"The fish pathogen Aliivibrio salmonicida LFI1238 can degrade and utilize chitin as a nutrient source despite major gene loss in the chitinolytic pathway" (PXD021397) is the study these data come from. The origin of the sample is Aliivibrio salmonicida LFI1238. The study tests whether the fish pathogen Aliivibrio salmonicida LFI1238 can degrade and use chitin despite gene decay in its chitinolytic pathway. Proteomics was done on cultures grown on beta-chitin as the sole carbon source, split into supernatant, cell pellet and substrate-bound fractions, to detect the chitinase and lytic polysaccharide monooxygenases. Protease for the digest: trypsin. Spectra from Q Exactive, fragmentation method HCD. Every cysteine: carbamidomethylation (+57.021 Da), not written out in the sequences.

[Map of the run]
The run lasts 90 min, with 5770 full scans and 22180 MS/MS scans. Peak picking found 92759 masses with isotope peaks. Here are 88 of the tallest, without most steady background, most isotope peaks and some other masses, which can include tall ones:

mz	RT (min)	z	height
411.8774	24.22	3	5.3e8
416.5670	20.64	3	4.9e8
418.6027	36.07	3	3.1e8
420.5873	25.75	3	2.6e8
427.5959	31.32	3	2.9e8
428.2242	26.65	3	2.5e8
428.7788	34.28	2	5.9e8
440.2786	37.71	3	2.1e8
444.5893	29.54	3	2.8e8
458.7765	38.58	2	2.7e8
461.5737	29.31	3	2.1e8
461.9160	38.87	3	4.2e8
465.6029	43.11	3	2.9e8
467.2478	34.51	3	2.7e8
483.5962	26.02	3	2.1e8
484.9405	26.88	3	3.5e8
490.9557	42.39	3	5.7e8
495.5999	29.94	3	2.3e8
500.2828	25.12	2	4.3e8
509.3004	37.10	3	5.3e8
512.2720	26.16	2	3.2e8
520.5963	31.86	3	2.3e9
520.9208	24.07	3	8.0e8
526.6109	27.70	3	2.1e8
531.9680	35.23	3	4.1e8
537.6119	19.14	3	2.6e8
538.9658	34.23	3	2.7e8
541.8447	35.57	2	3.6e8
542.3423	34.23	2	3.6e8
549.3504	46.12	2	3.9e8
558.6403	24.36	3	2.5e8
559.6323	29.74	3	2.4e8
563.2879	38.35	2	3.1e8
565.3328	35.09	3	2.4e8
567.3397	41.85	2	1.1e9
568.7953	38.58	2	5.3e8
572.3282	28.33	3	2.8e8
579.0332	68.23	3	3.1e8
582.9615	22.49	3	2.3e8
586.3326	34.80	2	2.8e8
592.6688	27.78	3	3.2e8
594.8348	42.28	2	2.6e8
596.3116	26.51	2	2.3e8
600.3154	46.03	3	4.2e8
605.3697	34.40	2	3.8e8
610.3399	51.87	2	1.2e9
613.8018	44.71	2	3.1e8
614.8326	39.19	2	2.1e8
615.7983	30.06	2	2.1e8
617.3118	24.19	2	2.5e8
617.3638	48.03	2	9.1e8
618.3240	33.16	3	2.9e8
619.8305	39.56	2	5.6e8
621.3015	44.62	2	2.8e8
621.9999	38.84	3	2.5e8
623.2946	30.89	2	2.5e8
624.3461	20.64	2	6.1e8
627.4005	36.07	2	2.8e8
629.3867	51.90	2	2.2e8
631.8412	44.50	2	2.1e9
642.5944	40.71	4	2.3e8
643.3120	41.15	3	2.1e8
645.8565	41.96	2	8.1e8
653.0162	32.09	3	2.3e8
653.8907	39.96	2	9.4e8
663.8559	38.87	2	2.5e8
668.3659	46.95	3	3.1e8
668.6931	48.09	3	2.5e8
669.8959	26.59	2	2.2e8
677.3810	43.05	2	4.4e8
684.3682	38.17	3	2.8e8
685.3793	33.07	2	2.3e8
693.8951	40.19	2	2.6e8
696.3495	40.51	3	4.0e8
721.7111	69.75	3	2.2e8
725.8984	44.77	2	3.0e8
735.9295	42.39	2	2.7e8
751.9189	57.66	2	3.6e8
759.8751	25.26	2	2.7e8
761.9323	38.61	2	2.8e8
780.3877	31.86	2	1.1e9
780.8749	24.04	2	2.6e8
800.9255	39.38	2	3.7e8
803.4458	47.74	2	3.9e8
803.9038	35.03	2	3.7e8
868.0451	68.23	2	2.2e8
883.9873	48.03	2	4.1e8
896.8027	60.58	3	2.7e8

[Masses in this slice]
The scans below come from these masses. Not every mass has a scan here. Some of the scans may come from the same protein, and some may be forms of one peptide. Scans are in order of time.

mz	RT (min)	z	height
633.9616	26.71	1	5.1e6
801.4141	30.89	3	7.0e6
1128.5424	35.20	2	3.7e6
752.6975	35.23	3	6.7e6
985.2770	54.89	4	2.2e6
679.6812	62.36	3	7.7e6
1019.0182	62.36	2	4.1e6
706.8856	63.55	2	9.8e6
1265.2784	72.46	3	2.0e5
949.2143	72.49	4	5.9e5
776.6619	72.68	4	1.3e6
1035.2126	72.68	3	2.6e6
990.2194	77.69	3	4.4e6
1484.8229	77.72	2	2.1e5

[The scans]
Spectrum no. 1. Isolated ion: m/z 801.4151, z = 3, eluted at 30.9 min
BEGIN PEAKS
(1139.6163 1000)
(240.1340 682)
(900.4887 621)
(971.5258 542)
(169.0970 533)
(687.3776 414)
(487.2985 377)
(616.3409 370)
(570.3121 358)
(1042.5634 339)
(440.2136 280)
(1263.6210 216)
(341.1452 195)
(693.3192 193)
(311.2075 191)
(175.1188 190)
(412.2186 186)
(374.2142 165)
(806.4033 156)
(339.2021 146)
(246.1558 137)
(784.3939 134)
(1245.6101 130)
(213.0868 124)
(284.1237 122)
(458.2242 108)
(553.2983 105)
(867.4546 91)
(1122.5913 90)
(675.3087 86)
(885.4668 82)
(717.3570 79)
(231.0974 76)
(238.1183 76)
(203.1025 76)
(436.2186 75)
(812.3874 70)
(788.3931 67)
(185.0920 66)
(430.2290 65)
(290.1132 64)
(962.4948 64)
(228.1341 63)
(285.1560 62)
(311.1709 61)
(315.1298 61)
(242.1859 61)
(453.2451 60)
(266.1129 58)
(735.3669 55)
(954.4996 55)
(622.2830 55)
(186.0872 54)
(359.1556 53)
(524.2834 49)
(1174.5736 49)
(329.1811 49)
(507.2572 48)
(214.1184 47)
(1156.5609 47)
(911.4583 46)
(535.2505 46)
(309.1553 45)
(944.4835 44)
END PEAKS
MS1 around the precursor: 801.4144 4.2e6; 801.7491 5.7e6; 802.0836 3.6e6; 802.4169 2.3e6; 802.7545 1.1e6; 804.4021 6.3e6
Annotation: {"1139.6163": "y11+", "240.1340": "int(APA)", "900.4887": "y8+", "971.5258": "y9+", "169.0970": "int(AP)", "687.3776": "y6+", "487.2985": "y4+", "616.3409": "y5+", "570.3121": "y11++", "1042.5634": "y10+", "440.2136": "b5-H2O+", "1263.6210": "b13+", "341.1452": "b4-H2O+", "175.1188": "y1+", "374.2142": "y3+", "339.2021": "int(PAAV)", "246.1558": "y2+", "784.3939": "y7-NH3+", "1245.6101": "b13-H2O+", "213.0868": "b2-H2O+", "284.1237": "b3-H2O+", "458.2242": "b5+", "553.2983": "b6-H2O+", "867.4546": "b9-H2O+", "1122.5913": "y11-NH3+", "885.4668": "b9+", "231.0974": "b2+", "203.1025": "a2+", "430.2290": "a5+", "228.1341": "int(AGV)", "285.1560": "int(AVN)", "311.1709": "int(APAA)", "315.1298": "int(NAE)", "242.1859": "int(LK)", "453.2451": "int(PAAVN)", "954.4996": "y9-NH3+", "186.0872": "int(NA)", "359.1556": "b4+", "524.2834": "int(PAAVNA)", "1174.5736": "b12-H2O+", "329.1811": "int(TAGV)", "214.1184": "int(VN)"}
Candidates:
#1 ETAGVLKGEYGSAPAAVNAELQAR (prob. 99%)

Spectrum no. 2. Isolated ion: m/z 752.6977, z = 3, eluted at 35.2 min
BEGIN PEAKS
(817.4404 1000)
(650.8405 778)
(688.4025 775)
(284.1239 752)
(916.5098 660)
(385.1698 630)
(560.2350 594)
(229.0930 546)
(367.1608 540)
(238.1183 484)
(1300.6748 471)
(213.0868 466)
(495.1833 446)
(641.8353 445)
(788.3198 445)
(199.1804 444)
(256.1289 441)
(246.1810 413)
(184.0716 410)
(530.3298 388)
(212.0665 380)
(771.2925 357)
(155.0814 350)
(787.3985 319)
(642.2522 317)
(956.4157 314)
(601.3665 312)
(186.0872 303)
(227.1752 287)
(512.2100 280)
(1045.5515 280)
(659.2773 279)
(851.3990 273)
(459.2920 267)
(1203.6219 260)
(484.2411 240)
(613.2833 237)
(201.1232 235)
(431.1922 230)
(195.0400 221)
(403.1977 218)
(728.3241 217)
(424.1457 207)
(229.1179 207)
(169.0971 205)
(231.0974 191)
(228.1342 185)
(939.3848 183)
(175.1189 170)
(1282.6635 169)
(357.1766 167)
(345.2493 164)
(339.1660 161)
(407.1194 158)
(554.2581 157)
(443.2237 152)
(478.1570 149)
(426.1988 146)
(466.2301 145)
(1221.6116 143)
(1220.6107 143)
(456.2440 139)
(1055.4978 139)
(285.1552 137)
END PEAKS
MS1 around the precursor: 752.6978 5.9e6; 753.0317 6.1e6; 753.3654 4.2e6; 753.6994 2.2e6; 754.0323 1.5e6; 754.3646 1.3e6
Annotation: {"817.4404": "y8+", "650.8405": "y13++", "688.4025": "y7+", "284.1239": "int(PDA)", "916.5098": "y9+", "385.1698": "int(PGTE)", "560.2350": "int(PDAFE)", "229.0930": "b2+", "238.1183": "int(PGT-H2O)", "1300.6748": "y13+", "213.0868": "int(PD)", "495.1833": "b5-NH3+", "641.8353": "y13-H2O++", "788.3198": "b7+", "256.1289": "int(PGT)", "246.1810": "y2+", "530.3298": "y5+", "212.0665": "b2-NH3+", "771.2925": "b7-NH3+", "155.0814": "int(PG)", "642.2522": "b6-NH3+", "956.4157": "b9+", "601.3665": "y6+", "186.0872": "int(AN)", "512.2100": "b5+", "1045.5515": "y10+", "659.2773": "b6+", "459.2920": "y4+", "1203.6219": "y12+", "484.2411": "int(PGTEV)", "613.2833": "int(PGTEVE)", "201.1232": "int(EV-CO)", "431.1922": "int(PDAF)", "424.1457": "b4-NH3+", "229.1179": "int(EV)", "169.0971": "int(PA)", "231.0974": "int(TE)", "939.3848": "b9-NH3+", "1282.6635": "y13-H2O+", "345.2493": "y3+", "285.1552": "int(ANV)"}
Candidates:
#1 NNPDAFEPAPGTEVESAANVVK (prob. 99%)

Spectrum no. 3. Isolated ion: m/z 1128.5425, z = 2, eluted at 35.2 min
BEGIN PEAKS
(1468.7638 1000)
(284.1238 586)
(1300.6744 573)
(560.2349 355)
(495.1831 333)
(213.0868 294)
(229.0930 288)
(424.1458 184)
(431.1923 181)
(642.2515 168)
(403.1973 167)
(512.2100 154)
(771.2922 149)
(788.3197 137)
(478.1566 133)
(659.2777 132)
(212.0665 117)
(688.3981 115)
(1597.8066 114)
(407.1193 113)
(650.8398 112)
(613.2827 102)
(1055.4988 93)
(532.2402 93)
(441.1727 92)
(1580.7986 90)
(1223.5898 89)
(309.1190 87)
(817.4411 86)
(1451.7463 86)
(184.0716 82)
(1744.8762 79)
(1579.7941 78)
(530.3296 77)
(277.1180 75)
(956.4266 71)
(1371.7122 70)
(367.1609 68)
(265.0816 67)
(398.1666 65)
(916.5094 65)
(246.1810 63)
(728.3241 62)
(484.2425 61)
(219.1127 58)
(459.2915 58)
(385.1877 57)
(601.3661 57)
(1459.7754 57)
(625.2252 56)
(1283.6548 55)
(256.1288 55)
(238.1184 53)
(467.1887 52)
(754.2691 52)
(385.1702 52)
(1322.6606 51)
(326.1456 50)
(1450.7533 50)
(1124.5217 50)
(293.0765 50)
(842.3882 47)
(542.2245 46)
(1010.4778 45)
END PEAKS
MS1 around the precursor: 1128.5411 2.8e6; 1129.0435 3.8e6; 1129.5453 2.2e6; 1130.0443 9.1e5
The same neutral mass as scan 2, at another charge and at about the same time. The peaks in common include that scan's y4+, y5+, y6+, y7+, y8+, y9+, y13+ and y13++.
Annotation: {"1468.7638": "y15+", "284.1238": "int(PDA)", "1300.6744": "y13+", "560.2349": "int(PDAFE)", "495.1831": "b5-NH3+", "213.0868": "int(PD)", "229.0930": "b2+", "424.1458": "b4-NH3+", "431.1923": "int(PDAF)", "642.2515": "b6-NH3+", "512.2100": "b5+", "771.2922": "b7-NH3+", "788.3197": "b7+", "659.2777": "b6+", "212.0665": "b2-NH3+", "688.3981": "y7+", "1597.8066": "y16+", "650.8398": "y13++", "613.2827": "int(PGTEVE)", "441.1727": "b4+", "1580.7986": "y16-H2O+ isotope", "309.1190": "b3-NH3+", "817.4411": "y8+", "1451.7463": "y15-NH3+", "1744.8762": "y17+", "1579.7941": "y16-H2O+", "530.3296": "y5+", "277.1180": "int(FE)", "1371.7122": "y14+", "398.1666": "int(NPDA)", "916.5094": "y9+", "246.1810": "y2+", "484.2425": "int(PGTEV)", "219.1127": "int(AF)", "459.2915": "y4+", "601.3661": "y6+", "1283.6548": "y13-NH3+", "256.1288": "int(PGT)", "238.1184": "int(PGT-H2O)", "385.1702": "int(PGTE)", "326.1456": "b3+", "1450.7533": "y15-H2O+"}
Candidates:
#1 NNPDAFEPAPGTEVESAANVVK (prob. 99%)

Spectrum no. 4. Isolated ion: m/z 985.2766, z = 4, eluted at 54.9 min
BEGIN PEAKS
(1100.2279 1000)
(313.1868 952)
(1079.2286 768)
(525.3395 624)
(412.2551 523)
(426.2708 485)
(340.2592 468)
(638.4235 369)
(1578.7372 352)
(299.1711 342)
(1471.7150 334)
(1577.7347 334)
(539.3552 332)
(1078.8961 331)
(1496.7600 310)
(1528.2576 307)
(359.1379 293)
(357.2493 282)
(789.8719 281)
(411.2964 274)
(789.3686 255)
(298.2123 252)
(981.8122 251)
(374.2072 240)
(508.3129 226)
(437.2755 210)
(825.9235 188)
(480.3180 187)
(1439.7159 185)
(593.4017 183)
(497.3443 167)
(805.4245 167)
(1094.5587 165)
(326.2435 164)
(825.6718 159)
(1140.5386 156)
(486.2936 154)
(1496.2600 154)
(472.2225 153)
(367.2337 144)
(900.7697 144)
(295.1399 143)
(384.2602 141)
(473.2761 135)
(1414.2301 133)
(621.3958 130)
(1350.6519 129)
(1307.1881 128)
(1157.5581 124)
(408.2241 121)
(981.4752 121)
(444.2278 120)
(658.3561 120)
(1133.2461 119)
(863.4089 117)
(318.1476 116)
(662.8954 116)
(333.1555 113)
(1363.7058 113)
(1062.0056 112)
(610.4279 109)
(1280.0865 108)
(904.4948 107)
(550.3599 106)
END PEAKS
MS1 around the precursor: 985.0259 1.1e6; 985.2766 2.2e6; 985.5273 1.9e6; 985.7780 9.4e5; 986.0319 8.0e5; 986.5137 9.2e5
Annotation: {"1100.2279": "y30+++", "313.1868": "int(IAQ)", "412.2551": "int(IAQV)", "426.2708": "int(LIAQ)", "340.2592": "b3+", "638.4235": "b6+", "299.1711": "int(AQV)", "539.3552": "b5+", "359.1379": "int(PGGM(ox))", "357.2493": "y3+", "411.2964": "b4+", "298.2123": "int(LIA)", "326.2435": "int(VLI)", "486.2936": "y4+", "472.2225": "int(PGGM(ox)L)", "1414.2301": "y25++", "621.3958": "b6-NH3+", "1133.2461": "y31+++", "318.1476": "int(GM(ox)L)", "662.8954": "y11++", "1363.7058": "y24++", "610.4279": "a6+"}
Candidates:
#1 ILIAQVPGGM(ox)LTNMESQLKEQGAADRLDEVLIEIPK selected as M+2 (prob. 80%)

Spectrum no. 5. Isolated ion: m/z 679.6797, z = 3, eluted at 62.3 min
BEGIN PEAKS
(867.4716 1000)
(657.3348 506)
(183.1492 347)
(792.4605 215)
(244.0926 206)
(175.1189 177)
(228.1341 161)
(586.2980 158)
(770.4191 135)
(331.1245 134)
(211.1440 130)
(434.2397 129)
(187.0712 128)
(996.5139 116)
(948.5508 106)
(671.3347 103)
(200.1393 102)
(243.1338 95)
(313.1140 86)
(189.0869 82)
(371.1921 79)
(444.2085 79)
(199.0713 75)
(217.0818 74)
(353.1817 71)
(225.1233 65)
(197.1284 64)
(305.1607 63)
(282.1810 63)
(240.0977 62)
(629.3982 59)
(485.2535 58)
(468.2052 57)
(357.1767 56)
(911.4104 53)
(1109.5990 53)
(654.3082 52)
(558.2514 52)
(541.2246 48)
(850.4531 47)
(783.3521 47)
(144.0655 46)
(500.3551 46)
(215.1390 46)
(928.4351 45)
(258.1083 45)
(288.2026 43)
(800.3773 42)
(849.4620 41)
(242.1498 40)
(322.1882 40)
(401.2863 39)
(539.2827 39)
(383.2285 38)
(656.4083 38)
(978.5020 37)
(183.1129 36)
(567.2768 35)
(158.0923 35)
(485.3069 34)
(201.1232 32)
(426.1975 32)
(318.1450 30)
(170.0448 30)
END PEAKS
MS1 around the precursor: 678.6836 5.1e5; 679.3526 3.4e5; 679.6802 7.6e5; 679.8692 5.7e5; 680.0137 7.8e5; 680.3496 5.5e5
Annotation: {"867.4716": "y7+", "657.3348": "y5+", "183.1492": "int(PI-CO)", "175.1189": "y1+", "228.1341": "int(NL)", "586.2980": "y4+", "770.4191": "y6+", "331.1245": "b3+", "211.1440": "int(PI)", "434.2397": "y7++", "996.5139": "y8+", "671.3347": "b6+", "200.1393": "int(NL-CO)", "243.1338": "int(LE)", "313.1140": "b3-H2O+", "189.0869": "a2+", "371.1921": "int(LEQ)", "444.2085": "b4+", "199.0713": "b2-H2O+", "217.0818": "b2+", "353.1817": "int(LEQ-H2O)", "225.1233": "int(LE-H2O)", "305.1607": "y2-NH3+", "282.1810": "int(PIA)", "240.0977": "int(EQ-H2O)", "485.2535": "y3+", "357.1767": "int(NLE)", "911.4104": "b8-NH3+", "1109.5990": "y9+", "654.3082": "b6-NH3+", "558.2514": "b5+", "541.2246": "b5-NH3+", "850.4531": "y7-NH3+", "783.3521": "b7-NH3+", "215.1390": "int(LE-CO)", "928.4351": "b8+", "258.1083": "int(EQ)", "800.3773": "b7+", "849.4620": "y7-H2O+", "242.1498": "int(QL)", "322.1882": "y2+", "383.2285": "int(PIAT)", "978.5020": "y8-H2O+", "158.0923": "y1-NH3+", "426.1975": "b4-H2O+"}
Candidates:
#1 DTNLNLEQLEPIATYFR (prob. 99%)

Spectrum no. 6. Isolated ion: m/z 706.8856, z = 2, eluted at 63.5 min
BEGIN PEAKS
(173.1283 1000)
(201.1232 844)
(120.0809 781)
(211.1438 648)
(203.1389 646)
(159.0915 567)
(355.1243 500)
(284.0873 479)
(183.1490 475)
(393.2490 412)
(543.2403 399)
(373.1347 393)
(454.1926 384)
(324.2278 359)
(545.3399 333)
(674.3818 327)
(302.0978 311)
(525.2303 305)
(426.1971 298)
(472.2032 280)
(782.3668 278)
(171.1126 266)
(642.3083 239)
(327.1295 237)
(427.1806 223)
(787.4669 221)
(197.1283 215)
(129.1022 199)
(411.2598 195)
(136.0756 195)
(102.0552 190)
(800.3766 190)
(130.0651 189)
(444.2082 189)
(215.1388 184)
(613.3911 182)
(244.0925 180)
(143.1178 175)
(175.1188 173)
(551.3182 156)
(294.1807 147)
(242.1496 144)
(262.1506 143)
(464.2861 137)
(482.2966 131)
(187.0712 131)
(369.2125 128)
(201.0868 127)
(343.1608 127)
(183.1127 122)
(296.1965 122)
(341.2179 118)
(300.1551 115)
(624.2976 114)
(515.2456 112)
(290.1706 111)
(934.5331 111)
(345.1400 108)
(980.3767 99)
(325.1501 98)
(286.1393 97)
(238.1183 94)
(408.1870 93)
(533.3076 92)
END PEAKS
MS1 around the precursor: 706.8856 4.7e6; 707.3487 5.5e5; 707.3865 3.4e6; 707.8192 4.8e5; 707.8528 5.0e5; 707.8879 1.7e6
Annotation: {"203.1389": "y2+", "355.1243": "b4-H2O+", "284.0873": "b3-H2O+", "543.2403": "b6+", "373.1347": "b4+", "454.1926": "b5-H2O+", "324.2278": "int(PLL)", "302.0978": "b3+", "525.2303": "b6-H2O+", "472.2032": "b5+", "782.3668": "b9-H2O+", "642.3083": "b7+", "411.2598": "int(PLLS)", "102.0552": "a1+", "800.3766": "b9+", "444.2082": "a5+", "613.3911": "y6+", "244.0925": "int(GDA)", "242.1496": "int(AVA)", "187.0712": "b2+", "369.2125": "int(GTPL)", "343.1608": "int(GDAV)", "341.2179": "int(AVAV)", "624.2976": "b7-H2O+", "515.2456": "a6+", "290.1706": "y3+", "345.1400": "a4+", "286.1393": "int(DAV)"}
Candidates:
#1 EGDAVAVGTPLLSLA (prob. 99%)

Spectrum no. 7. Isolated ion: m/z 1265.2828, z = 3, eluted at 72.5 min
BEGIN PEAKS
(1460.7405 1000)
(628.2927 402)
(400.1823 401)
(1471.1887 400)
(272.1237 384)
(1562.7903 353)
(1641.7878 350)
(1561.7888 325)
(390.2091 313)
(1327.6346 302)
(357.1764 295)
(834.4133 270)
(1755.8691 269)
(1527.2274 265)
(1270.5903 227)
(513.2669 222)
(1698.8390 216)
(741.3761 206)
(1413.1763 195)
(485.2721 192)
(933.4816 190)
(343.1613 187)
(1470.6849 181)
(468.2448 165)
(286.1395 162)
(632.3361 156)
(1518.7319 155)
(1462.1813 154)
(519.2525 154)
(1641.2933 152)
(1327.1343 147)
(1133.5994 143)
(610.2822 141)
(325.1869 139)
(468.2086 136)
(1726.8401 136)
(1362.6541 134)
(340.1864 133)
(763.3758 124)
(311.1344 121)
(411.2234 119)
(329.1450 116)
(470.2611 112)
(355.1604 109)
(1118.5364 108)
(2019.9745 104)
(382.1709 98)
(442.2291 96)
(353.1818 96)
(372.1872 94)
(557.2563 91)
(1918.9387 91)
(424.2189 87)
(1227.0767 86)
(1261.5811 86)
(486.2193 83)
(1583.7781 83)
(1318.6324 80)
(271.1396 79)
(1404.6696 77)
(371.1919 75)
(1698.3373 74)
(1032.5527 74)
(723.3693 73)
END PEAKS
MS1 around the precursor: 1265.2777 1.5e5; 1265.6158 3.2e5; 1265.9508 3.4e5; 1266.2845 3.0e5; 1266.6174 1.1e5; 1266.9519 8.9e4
Annotation: {"1460.7405": "y14+", "628.2927": "b7+", "400.1823": "b5+", "1471.1887": "y28++ isotope", "272.1237": "b3+", "1562.7903": "y15+ isotope", "1641.7878": "y31++ isotope", "1561.7888": "y15+", "390.2091": "y4+", "1327.6346": "y25++ isotope", "357.1764": "int(AGID)", "834.4133": "y8+", "1755.8691": "y17+", "1527.2274": "y29++", "1270.5903": "y24++", "513.2669": "b6+", "1698.8390": "y16+", "741.3761": "b8+", "1413.1763": "y27++", "485.2721": "a6+", "933.4816": "y9+", "343.1613": "b4+", "1470.6849": "y28++", "286.1395": "int(GID)", "632.3361": "y6+", "1462.1813": "y28-NH3++", "519.2525": "y5+", "1641.2933": "y31++", "1327.1343": "y25++", "1133.5994": "y11+", "610.2822": "b7-H2O+", "1362.6541": "y26++", "763.3758": "y7+", "329.1450": "int(AEAG)", "2019.9745": "y19+", "382.1709": "b5-H2O+", "372.1872": "a5+", "1918.9387": "y18+", "1227.0767": "y23++", "1261.5811": "y24-H2O++", "1583.7781": "y30++", "1404.6696": "y27-NH3++", "371.1919": "int(EAGI)", "1032.5527": "y10+", "723.3693": "b8-H2O+"}
Candidates:
#1 AAEAGIDILDTAISSMSQTYGHTPTETVVAMLEGTGR (prob. 99%)

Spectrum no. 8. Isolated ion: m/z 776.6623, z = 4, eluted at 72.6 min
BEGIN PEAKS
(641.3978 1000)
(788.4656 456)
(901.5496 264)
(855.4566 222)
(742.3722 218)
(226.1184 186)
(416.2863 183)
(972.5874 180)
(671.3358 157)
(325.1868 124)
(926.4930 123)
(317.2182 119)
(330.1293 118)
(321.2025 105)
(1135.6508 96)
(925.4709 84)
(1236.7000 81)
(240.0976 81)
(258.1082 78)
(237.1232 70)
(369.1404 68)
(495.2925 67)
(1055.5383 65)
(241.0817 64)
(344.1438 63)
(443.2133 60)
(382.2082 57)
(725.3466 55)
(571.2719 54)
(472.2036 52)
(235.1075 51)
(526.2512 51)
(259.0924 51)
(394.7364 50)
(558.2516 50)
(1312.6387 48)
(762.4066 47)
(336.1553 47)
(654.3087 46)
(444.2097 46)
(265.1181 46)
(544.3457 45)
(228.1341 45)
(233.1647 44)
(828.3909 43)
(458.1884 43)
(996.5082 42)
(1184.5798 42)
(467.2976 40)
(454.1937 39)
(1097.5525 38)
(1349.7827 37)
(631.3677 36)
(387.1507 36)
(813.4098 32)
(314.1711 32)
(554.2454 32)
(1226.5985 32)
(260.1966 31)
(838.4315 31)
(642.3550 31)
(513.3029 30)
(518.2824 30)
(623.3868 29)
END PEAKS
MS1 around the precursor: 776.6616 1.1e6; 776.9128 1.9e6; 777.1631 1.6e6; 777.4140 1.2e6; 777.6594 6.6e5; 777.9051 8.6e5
Annotation: {"641.3978": "y6+", "788.4656": "y7+", "901.5496": "y8+", "855.4566": "b8+", "742.3722": "b7+", "226.1184": "int(PQ)", "416.2863": "y4+", "972.5874": "y9+", "671.3358": "b6+", "325.1868": "int(PQV)", "926.4930": "b9+", "317.2182": "y3+", "330.1293": "int(AEE)", "321.2025": "y6++", "1135.6508": "y10+", "925.4709": "b17-H2O++", "1236.7000": "y11+", "240.0976": "int(EQ-H2O)", "258.1082": "int(EQ)", "237.1232": "int(TY-CO)", "369.1404": "int(EEQ-H2O)", "495.2925": "int(PQVGL)", "1055.5383": "b10+", "241.0817": "int(EE-H2O)", "344.1438": "int(IDD)", "443.2133": "int(LAEE)", "382.2082": "int(PQVG)", "725.3466": "b7-NH3+", "472.2036": "int(EDNI)", "235.1075": "int(YA)", "259.0924": "int(EE)", "394.7364": "y7++", "558.2516": "b5+", "1312.6387": "b12+", "336.1553": "int(TYA)", "654.3087": "b6-NH3+", "444.2097": "b4+", "265.1181": "int(TY)", "544.3457": "y5+", "228.1341": "int(NI)", "828.3909": "b15++", "458.1884": "int(AEEQ)", "1184.5798": "b11+", "1349.7827": "y12+", "387.1507": "int(EEQ)", "314.1711": "int(LAE)", "260.1966": "y2+", "838.4315": "b8-NH3+"}
Candidates:
#1 AKEDNIALAEEQIDDVLTYALFPQVGLK (prob. 99%)

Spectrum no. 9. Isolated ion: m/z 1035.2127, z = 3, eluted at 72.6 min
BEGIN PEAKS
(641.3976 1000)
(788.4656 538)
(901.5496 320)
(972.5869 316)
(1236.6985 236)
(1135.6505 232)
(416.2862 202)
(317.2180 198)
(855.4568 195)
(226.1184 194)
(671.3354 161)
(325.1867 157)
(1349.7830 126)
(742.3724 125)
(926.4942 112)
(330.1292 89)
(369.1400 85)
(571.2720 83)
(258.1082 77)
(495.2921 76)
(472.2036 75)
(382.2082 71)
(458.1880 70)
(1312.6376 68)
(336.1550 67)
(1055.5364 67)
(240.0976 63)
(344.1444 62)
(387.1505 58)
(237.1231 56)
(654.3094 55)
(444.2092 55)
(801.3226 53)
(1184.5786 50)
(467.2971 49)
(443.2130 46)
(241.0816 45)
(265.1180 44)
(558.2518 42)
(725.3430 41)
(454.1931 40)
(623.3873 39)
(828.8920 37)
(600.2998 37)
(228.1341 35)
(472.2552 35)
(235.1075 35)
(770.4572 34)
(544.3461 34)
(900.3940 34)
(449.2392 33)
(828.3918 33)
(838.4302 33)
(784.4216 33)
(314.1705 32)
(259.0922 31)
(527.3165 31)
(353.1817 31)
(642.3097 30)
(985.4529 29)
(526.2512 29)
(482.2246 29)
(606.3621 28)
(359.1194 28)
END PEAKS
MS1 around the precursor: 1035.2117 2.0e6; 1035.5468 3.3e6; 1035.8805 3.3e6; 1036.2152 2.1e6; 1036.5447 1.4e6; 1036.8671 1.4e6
The same neutral mass as scan 8, in a different charge state and at about the same time. Shared peaks include scan 8's y5+, y6+, y7+, y8+, y9+, y10+, y11+ and y12+.
Annotation: {"641.3976": "y6+", "788.4656": "y7+", "901.5496": "y8+", "972.5869": "y9+", "1236.6985": "y11+", "1135.6505": "y10+", "416.2862": "y4+", "317.2180": "y3+", "855.4568": "b8+", "226.1184": "int(PQ)", "671.3354": "b6+", "325.1867": "int(PQV)", "1349.7830": "y12+", "742.3724": "b7+", "926.4942": "b9+", "330.1292": "int(AEE)", "369.1400": "int(EEQ-H2O)", "258.1082": "int(EQ)", "495.2921": "int(PQVGL)", "472.2036": "int(EDNI)", "382.2082": "int(PQVG)", "458.1880": "int(AEEQ)", "1312.6376": "b12+", "336.1550": "int(TYA)", "1055.5364": "b10+", "240.0976": "int(EQ-H2O)", "344.1444": "int(IDD)", "387.1505": "int(EEQ)", "237.1231": "int(TY-CO)", "654.3094": "b6-NH3+", "444.2092": "b4+", "1184.5786": "b11+", "443.2130": "int(LAEE)", "241.0816": "int(EE-H2O)", "265.1180": "int(TY)", "558.2518": "b5+", "725.3430": "b7-NH3+", "828.8920": "b15++ isotope", "228.1341": "int(NI)", "472.2552": "int(FPQV)", "235.1075": "int(YA)", "544.3461": "y5+", "449.2392": "int(LTYA)", "828.3918": "b15++", "838.4302": "b8-NH3+", "314.1705": "int(LAE)", "259.0922": "int(EE)", "527.3165": "y5-NH3+", "359.1194": "int(EDN)"}
Candidates:
#1 AKEDNIALAEEQIDDVLTYALFPQVGLK (prob. 99%)

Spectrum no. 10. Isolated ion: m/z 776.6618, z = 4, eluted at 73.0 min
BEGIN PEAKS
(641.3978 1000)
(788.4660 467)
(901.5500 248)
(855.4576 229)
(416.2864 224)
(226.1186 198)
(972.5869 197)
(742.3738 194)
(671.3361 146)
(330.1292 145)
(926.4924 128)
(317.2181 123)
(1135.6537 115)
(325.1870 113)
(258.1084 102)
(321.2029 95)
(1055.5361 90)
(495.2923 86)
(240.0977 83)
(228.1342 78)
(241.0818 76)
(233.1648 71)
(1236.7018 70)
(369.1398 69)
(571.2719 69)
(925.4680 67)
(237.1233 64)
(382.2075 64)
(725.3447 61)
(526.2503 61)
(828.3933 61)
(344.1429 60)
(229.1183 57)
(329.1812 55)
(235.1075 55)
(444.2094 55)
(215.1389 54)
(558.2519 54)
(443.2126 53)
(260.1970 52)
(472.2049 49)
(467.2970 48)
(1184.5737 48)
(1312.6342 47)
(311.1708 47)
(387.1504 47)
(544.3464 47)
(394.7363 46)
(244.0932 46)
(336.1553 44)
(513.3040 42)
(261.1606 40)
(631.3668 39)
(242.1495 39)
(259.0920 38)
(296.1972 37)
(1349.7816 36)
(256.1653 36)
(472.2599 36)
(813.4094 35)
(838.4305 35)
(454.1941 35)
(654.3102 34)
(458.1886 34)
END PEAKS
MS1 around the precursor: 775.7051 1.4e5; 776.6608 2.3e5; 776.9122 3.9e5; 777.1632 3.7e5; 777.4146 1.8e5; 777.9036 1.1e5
The same neutral mass as scan 9, in a different charge state and at about the same time. The peaks in common include that scan's y5+, y6+, y7+, y8+, y9+, y10+, y11+ and y12+.
Annotation: {"641.3978": "y6+", "788.4660": "y7+", "901.5500": "y8+", "855.4576": "b8+", "416.2864": "y4+", "226.1186": "int(PQ)", "972.5869": "y9+", "742.3738": "b7+", "671.3361": "b6+", "330.1292": "int(AEE)", "926.4924": "b9+", "317.2181": "y3+", "1135.6537": "y10+", "325.1870": "int(PQV)", "258.1084": "int(EQ)", "321.2029": "y6++", "1055.5361": "b10+", "495.2923": "int(PQVGL)", "240.0977": "int(EQ-H2O)", "228.1342": "int(NI)", "241.0818": "int(EE-H2O)", "233.1648": "int(LF-CO)", "1236.7018": "y11+", "369.1398": "int(EEQ-H2O)", "925.4680": "b17-H2O++", "382.2075": "int(PQVG)", "725.3447": "b7-NH3+", "828.3933": "b15++", "344.1429": "int(IDD)", "229.1183": "int(ID)", "329.1812": "b3+", "235.1075": "int(YA)", "444.2094": "b4+", "215.1389": "int(LT)", "558.2519": "b5+", "443.2126": "int(LAEE)", "260.1970": "y2+", "472.2049": "int(EDNI)", "1184.5737": "b11+", "1312.6342": "b12+", "311.1708": "b3-H2O+", "387.1504": "int(EEQ)", "544.3464": "y5+", "394.7363": "y7++", "336.1553": "int(TYA)", "261.1606": "int(LF)", "242.1495": "int(QI)", "259.0920": "int(EE)", "1349.7816": "y12+", "256.1653": "int(ALA)", "838.4305": "b8-NH3+", "654.3102": "b6-NH3+", "458.1886": "int(AEEQ)"}
Candidates:
#1 AKEDNIALAEEQIDDVLTYALFPQVGLK (prob. 99%)

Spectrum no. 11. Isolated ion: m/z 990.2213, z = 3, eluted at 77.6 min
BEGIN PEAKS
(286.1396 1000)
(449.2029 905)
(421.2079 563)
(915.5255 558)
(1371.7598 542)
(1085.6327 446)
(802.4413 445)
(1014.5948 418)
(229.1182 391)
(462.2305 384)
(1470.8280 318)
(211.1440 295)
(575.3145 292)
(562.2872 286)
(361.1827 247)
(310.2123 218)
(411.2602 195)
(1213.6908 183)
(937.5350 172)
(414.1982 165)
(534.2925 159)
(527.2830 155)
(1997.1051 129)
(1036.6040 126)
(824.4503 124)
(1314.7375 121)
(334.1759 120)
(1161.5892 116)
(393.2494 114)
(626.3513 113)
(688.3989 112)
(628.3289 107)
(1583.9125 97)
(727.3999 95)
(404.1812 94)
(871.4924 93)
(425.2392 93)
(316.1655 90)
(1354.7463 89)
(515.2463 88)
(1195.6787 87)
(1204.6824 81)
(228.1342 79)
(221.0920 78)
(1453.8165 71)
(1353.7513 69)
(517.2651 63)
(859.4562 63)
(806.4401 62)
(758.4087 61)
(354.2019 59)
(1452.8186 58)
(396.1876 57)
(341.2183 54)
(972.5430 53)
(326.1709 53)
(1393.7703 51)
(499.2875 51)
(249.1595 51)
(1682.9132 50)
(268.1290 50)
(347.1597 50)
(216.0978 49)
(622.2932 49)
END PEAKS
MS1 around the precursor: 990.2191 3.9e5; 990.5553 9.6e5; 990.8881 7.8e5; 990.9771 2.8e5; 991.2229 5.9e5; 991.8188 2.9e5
Annotation: {"286.1396": "b3+", "449.2029": "b4+", "421.2079": "a4+", "915.5255": "y8+", "1371.7598": "y13+", "1085.6327": "y10+", "802.4413": "y7+", "1014.5948": "y9+", "229.1182": "b2+", "462.2305": "y4+", "1470.8280": "y14+", "211.1440": "int(IP)", "575.3145": "y5+", "562.2872": "b5+", "361.1827": "y3+", "310.2123": "int(PLV)", "411.2602": "int(PLVT)", "1213.6908": "y11+", "414.1982": "int(PTSQ)", "534.2925": "a5+", "527.2830": "int(PTSQI)", "1997.1051": "y19+", "1314.7375": "y12+", "334.1759": "int(LGY)", "626.3513": "int(PTSQIV)", "688.3989": "y6+", "1583.9125": "y15+", "727.3999": "y14-NH3++", "871.4924": "b8+", "1354.7463": "y13-H2O+ isotope", "1195.6787": "y11-H2O+", "228.1342": "int(IN)", "221.0920": "int(GY)", "1453.8165": "y14-H2O+ isotope", "1353.7513": "y13-H2O+", "1452.8186": "y14-H2O+", "341.2183": "int(QIV)", "972.5430": "b9+", "499.2875": "y9-NH3++", "268.1290": "b3-H2O+", "216.0978": "int(SQ)"}
Candidates:
#1 DLGYIPLVTPTSQIVGTQAVINILTGER (prob. 99%)

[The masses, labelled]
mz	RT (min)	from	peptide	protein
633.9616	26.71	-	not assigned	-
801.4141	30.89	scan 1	ETAGVLKGEYGSAPAAVNAELQAR	Oxaloacetate decarboxylase 2, subunit alpha (B6EGA9)
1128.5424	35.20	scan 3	NNPDAFEPAPGTEVESAANVVK	Oxaloacetate decarboxylase 2, subunit alpha (B6EGA9)
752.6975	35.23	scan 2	NNPDAFEPAPGTEVESAANVVK	Oxaloacetate decarboxylase 2, subunit alpha (B6EGA9)
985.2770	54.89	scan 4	ILIAQVPGGM(ox)LTNMESQLKEQGAADRLDEVLIEIPK selected as M+2 (uncertain)	Oxaloacetate decarboxylase 2, subunit alpha (B6EGA9), if the peptide is right
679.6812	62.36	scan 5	DTNLNLEQLEPIATYFR	Oxaloacetate decarboxylase 2, subunit alpha (B6EGA9)
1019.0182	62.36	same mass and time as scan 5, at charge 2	DTNLNLEQLEPIATYFR	Oxaloacetate decarboxylase 2, subunit alpha (B6EGA9)
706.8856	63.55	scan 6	EGDAVAVGTPLLSLA	Oxaloacetate decarboxylase 2, subunit alpha (B6EGA9)
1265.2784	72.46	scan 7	AAEAGIDILDTAISSMSQTYGHTPTETVVAMLEGTGR	Oxaloacetate decarboxylase 2, subunit alpha (B6EGA9)
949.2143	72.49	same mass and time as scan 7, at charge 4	AAEAGIDILDTAISSMSQTYGHTPTETVVAMLEGTGR	Oxaloacetate decarboxylase 2, subunit alpha (B6EGA9)
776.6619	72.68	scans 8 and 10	AKEDNIALAEEQIDDVLTYALFPQVGLK	Oxaloacetate decarboxylase 2, subunit alpha (B6EGA9)
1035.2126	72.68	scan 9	AKEDNIALAEEQIDDVLTYALFPQVGLK	Oxaloacetate decarboxylase 2, subunit alpha (B6EGA9)
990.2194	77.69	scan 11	DLGYIPLVTPTSQIVGTQAVINILTGER	Oxaloacetate decarboxylase 2, subunit alpha (B6EGA9)
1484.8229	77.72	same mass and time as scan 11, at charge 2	DLGYIPLVTPTSQIVGTQAVINILTGER	Oxaloacetate decarboxylase 2, subunit alpha (B6EGA9)

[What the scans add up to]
- Scans 1, 2, 3, 5, 6, 7, 8, 9, 10 and 11: 7 peptides of Oxaloacetate decarboxylase 2, subunit alpha (VSAL_I0639, B6EGA9). These scans cover residues 219-272, 331-358, 365-388, 419-446, 452-473 and 581-595 of its 595 residues. Scan 4 may belong here too.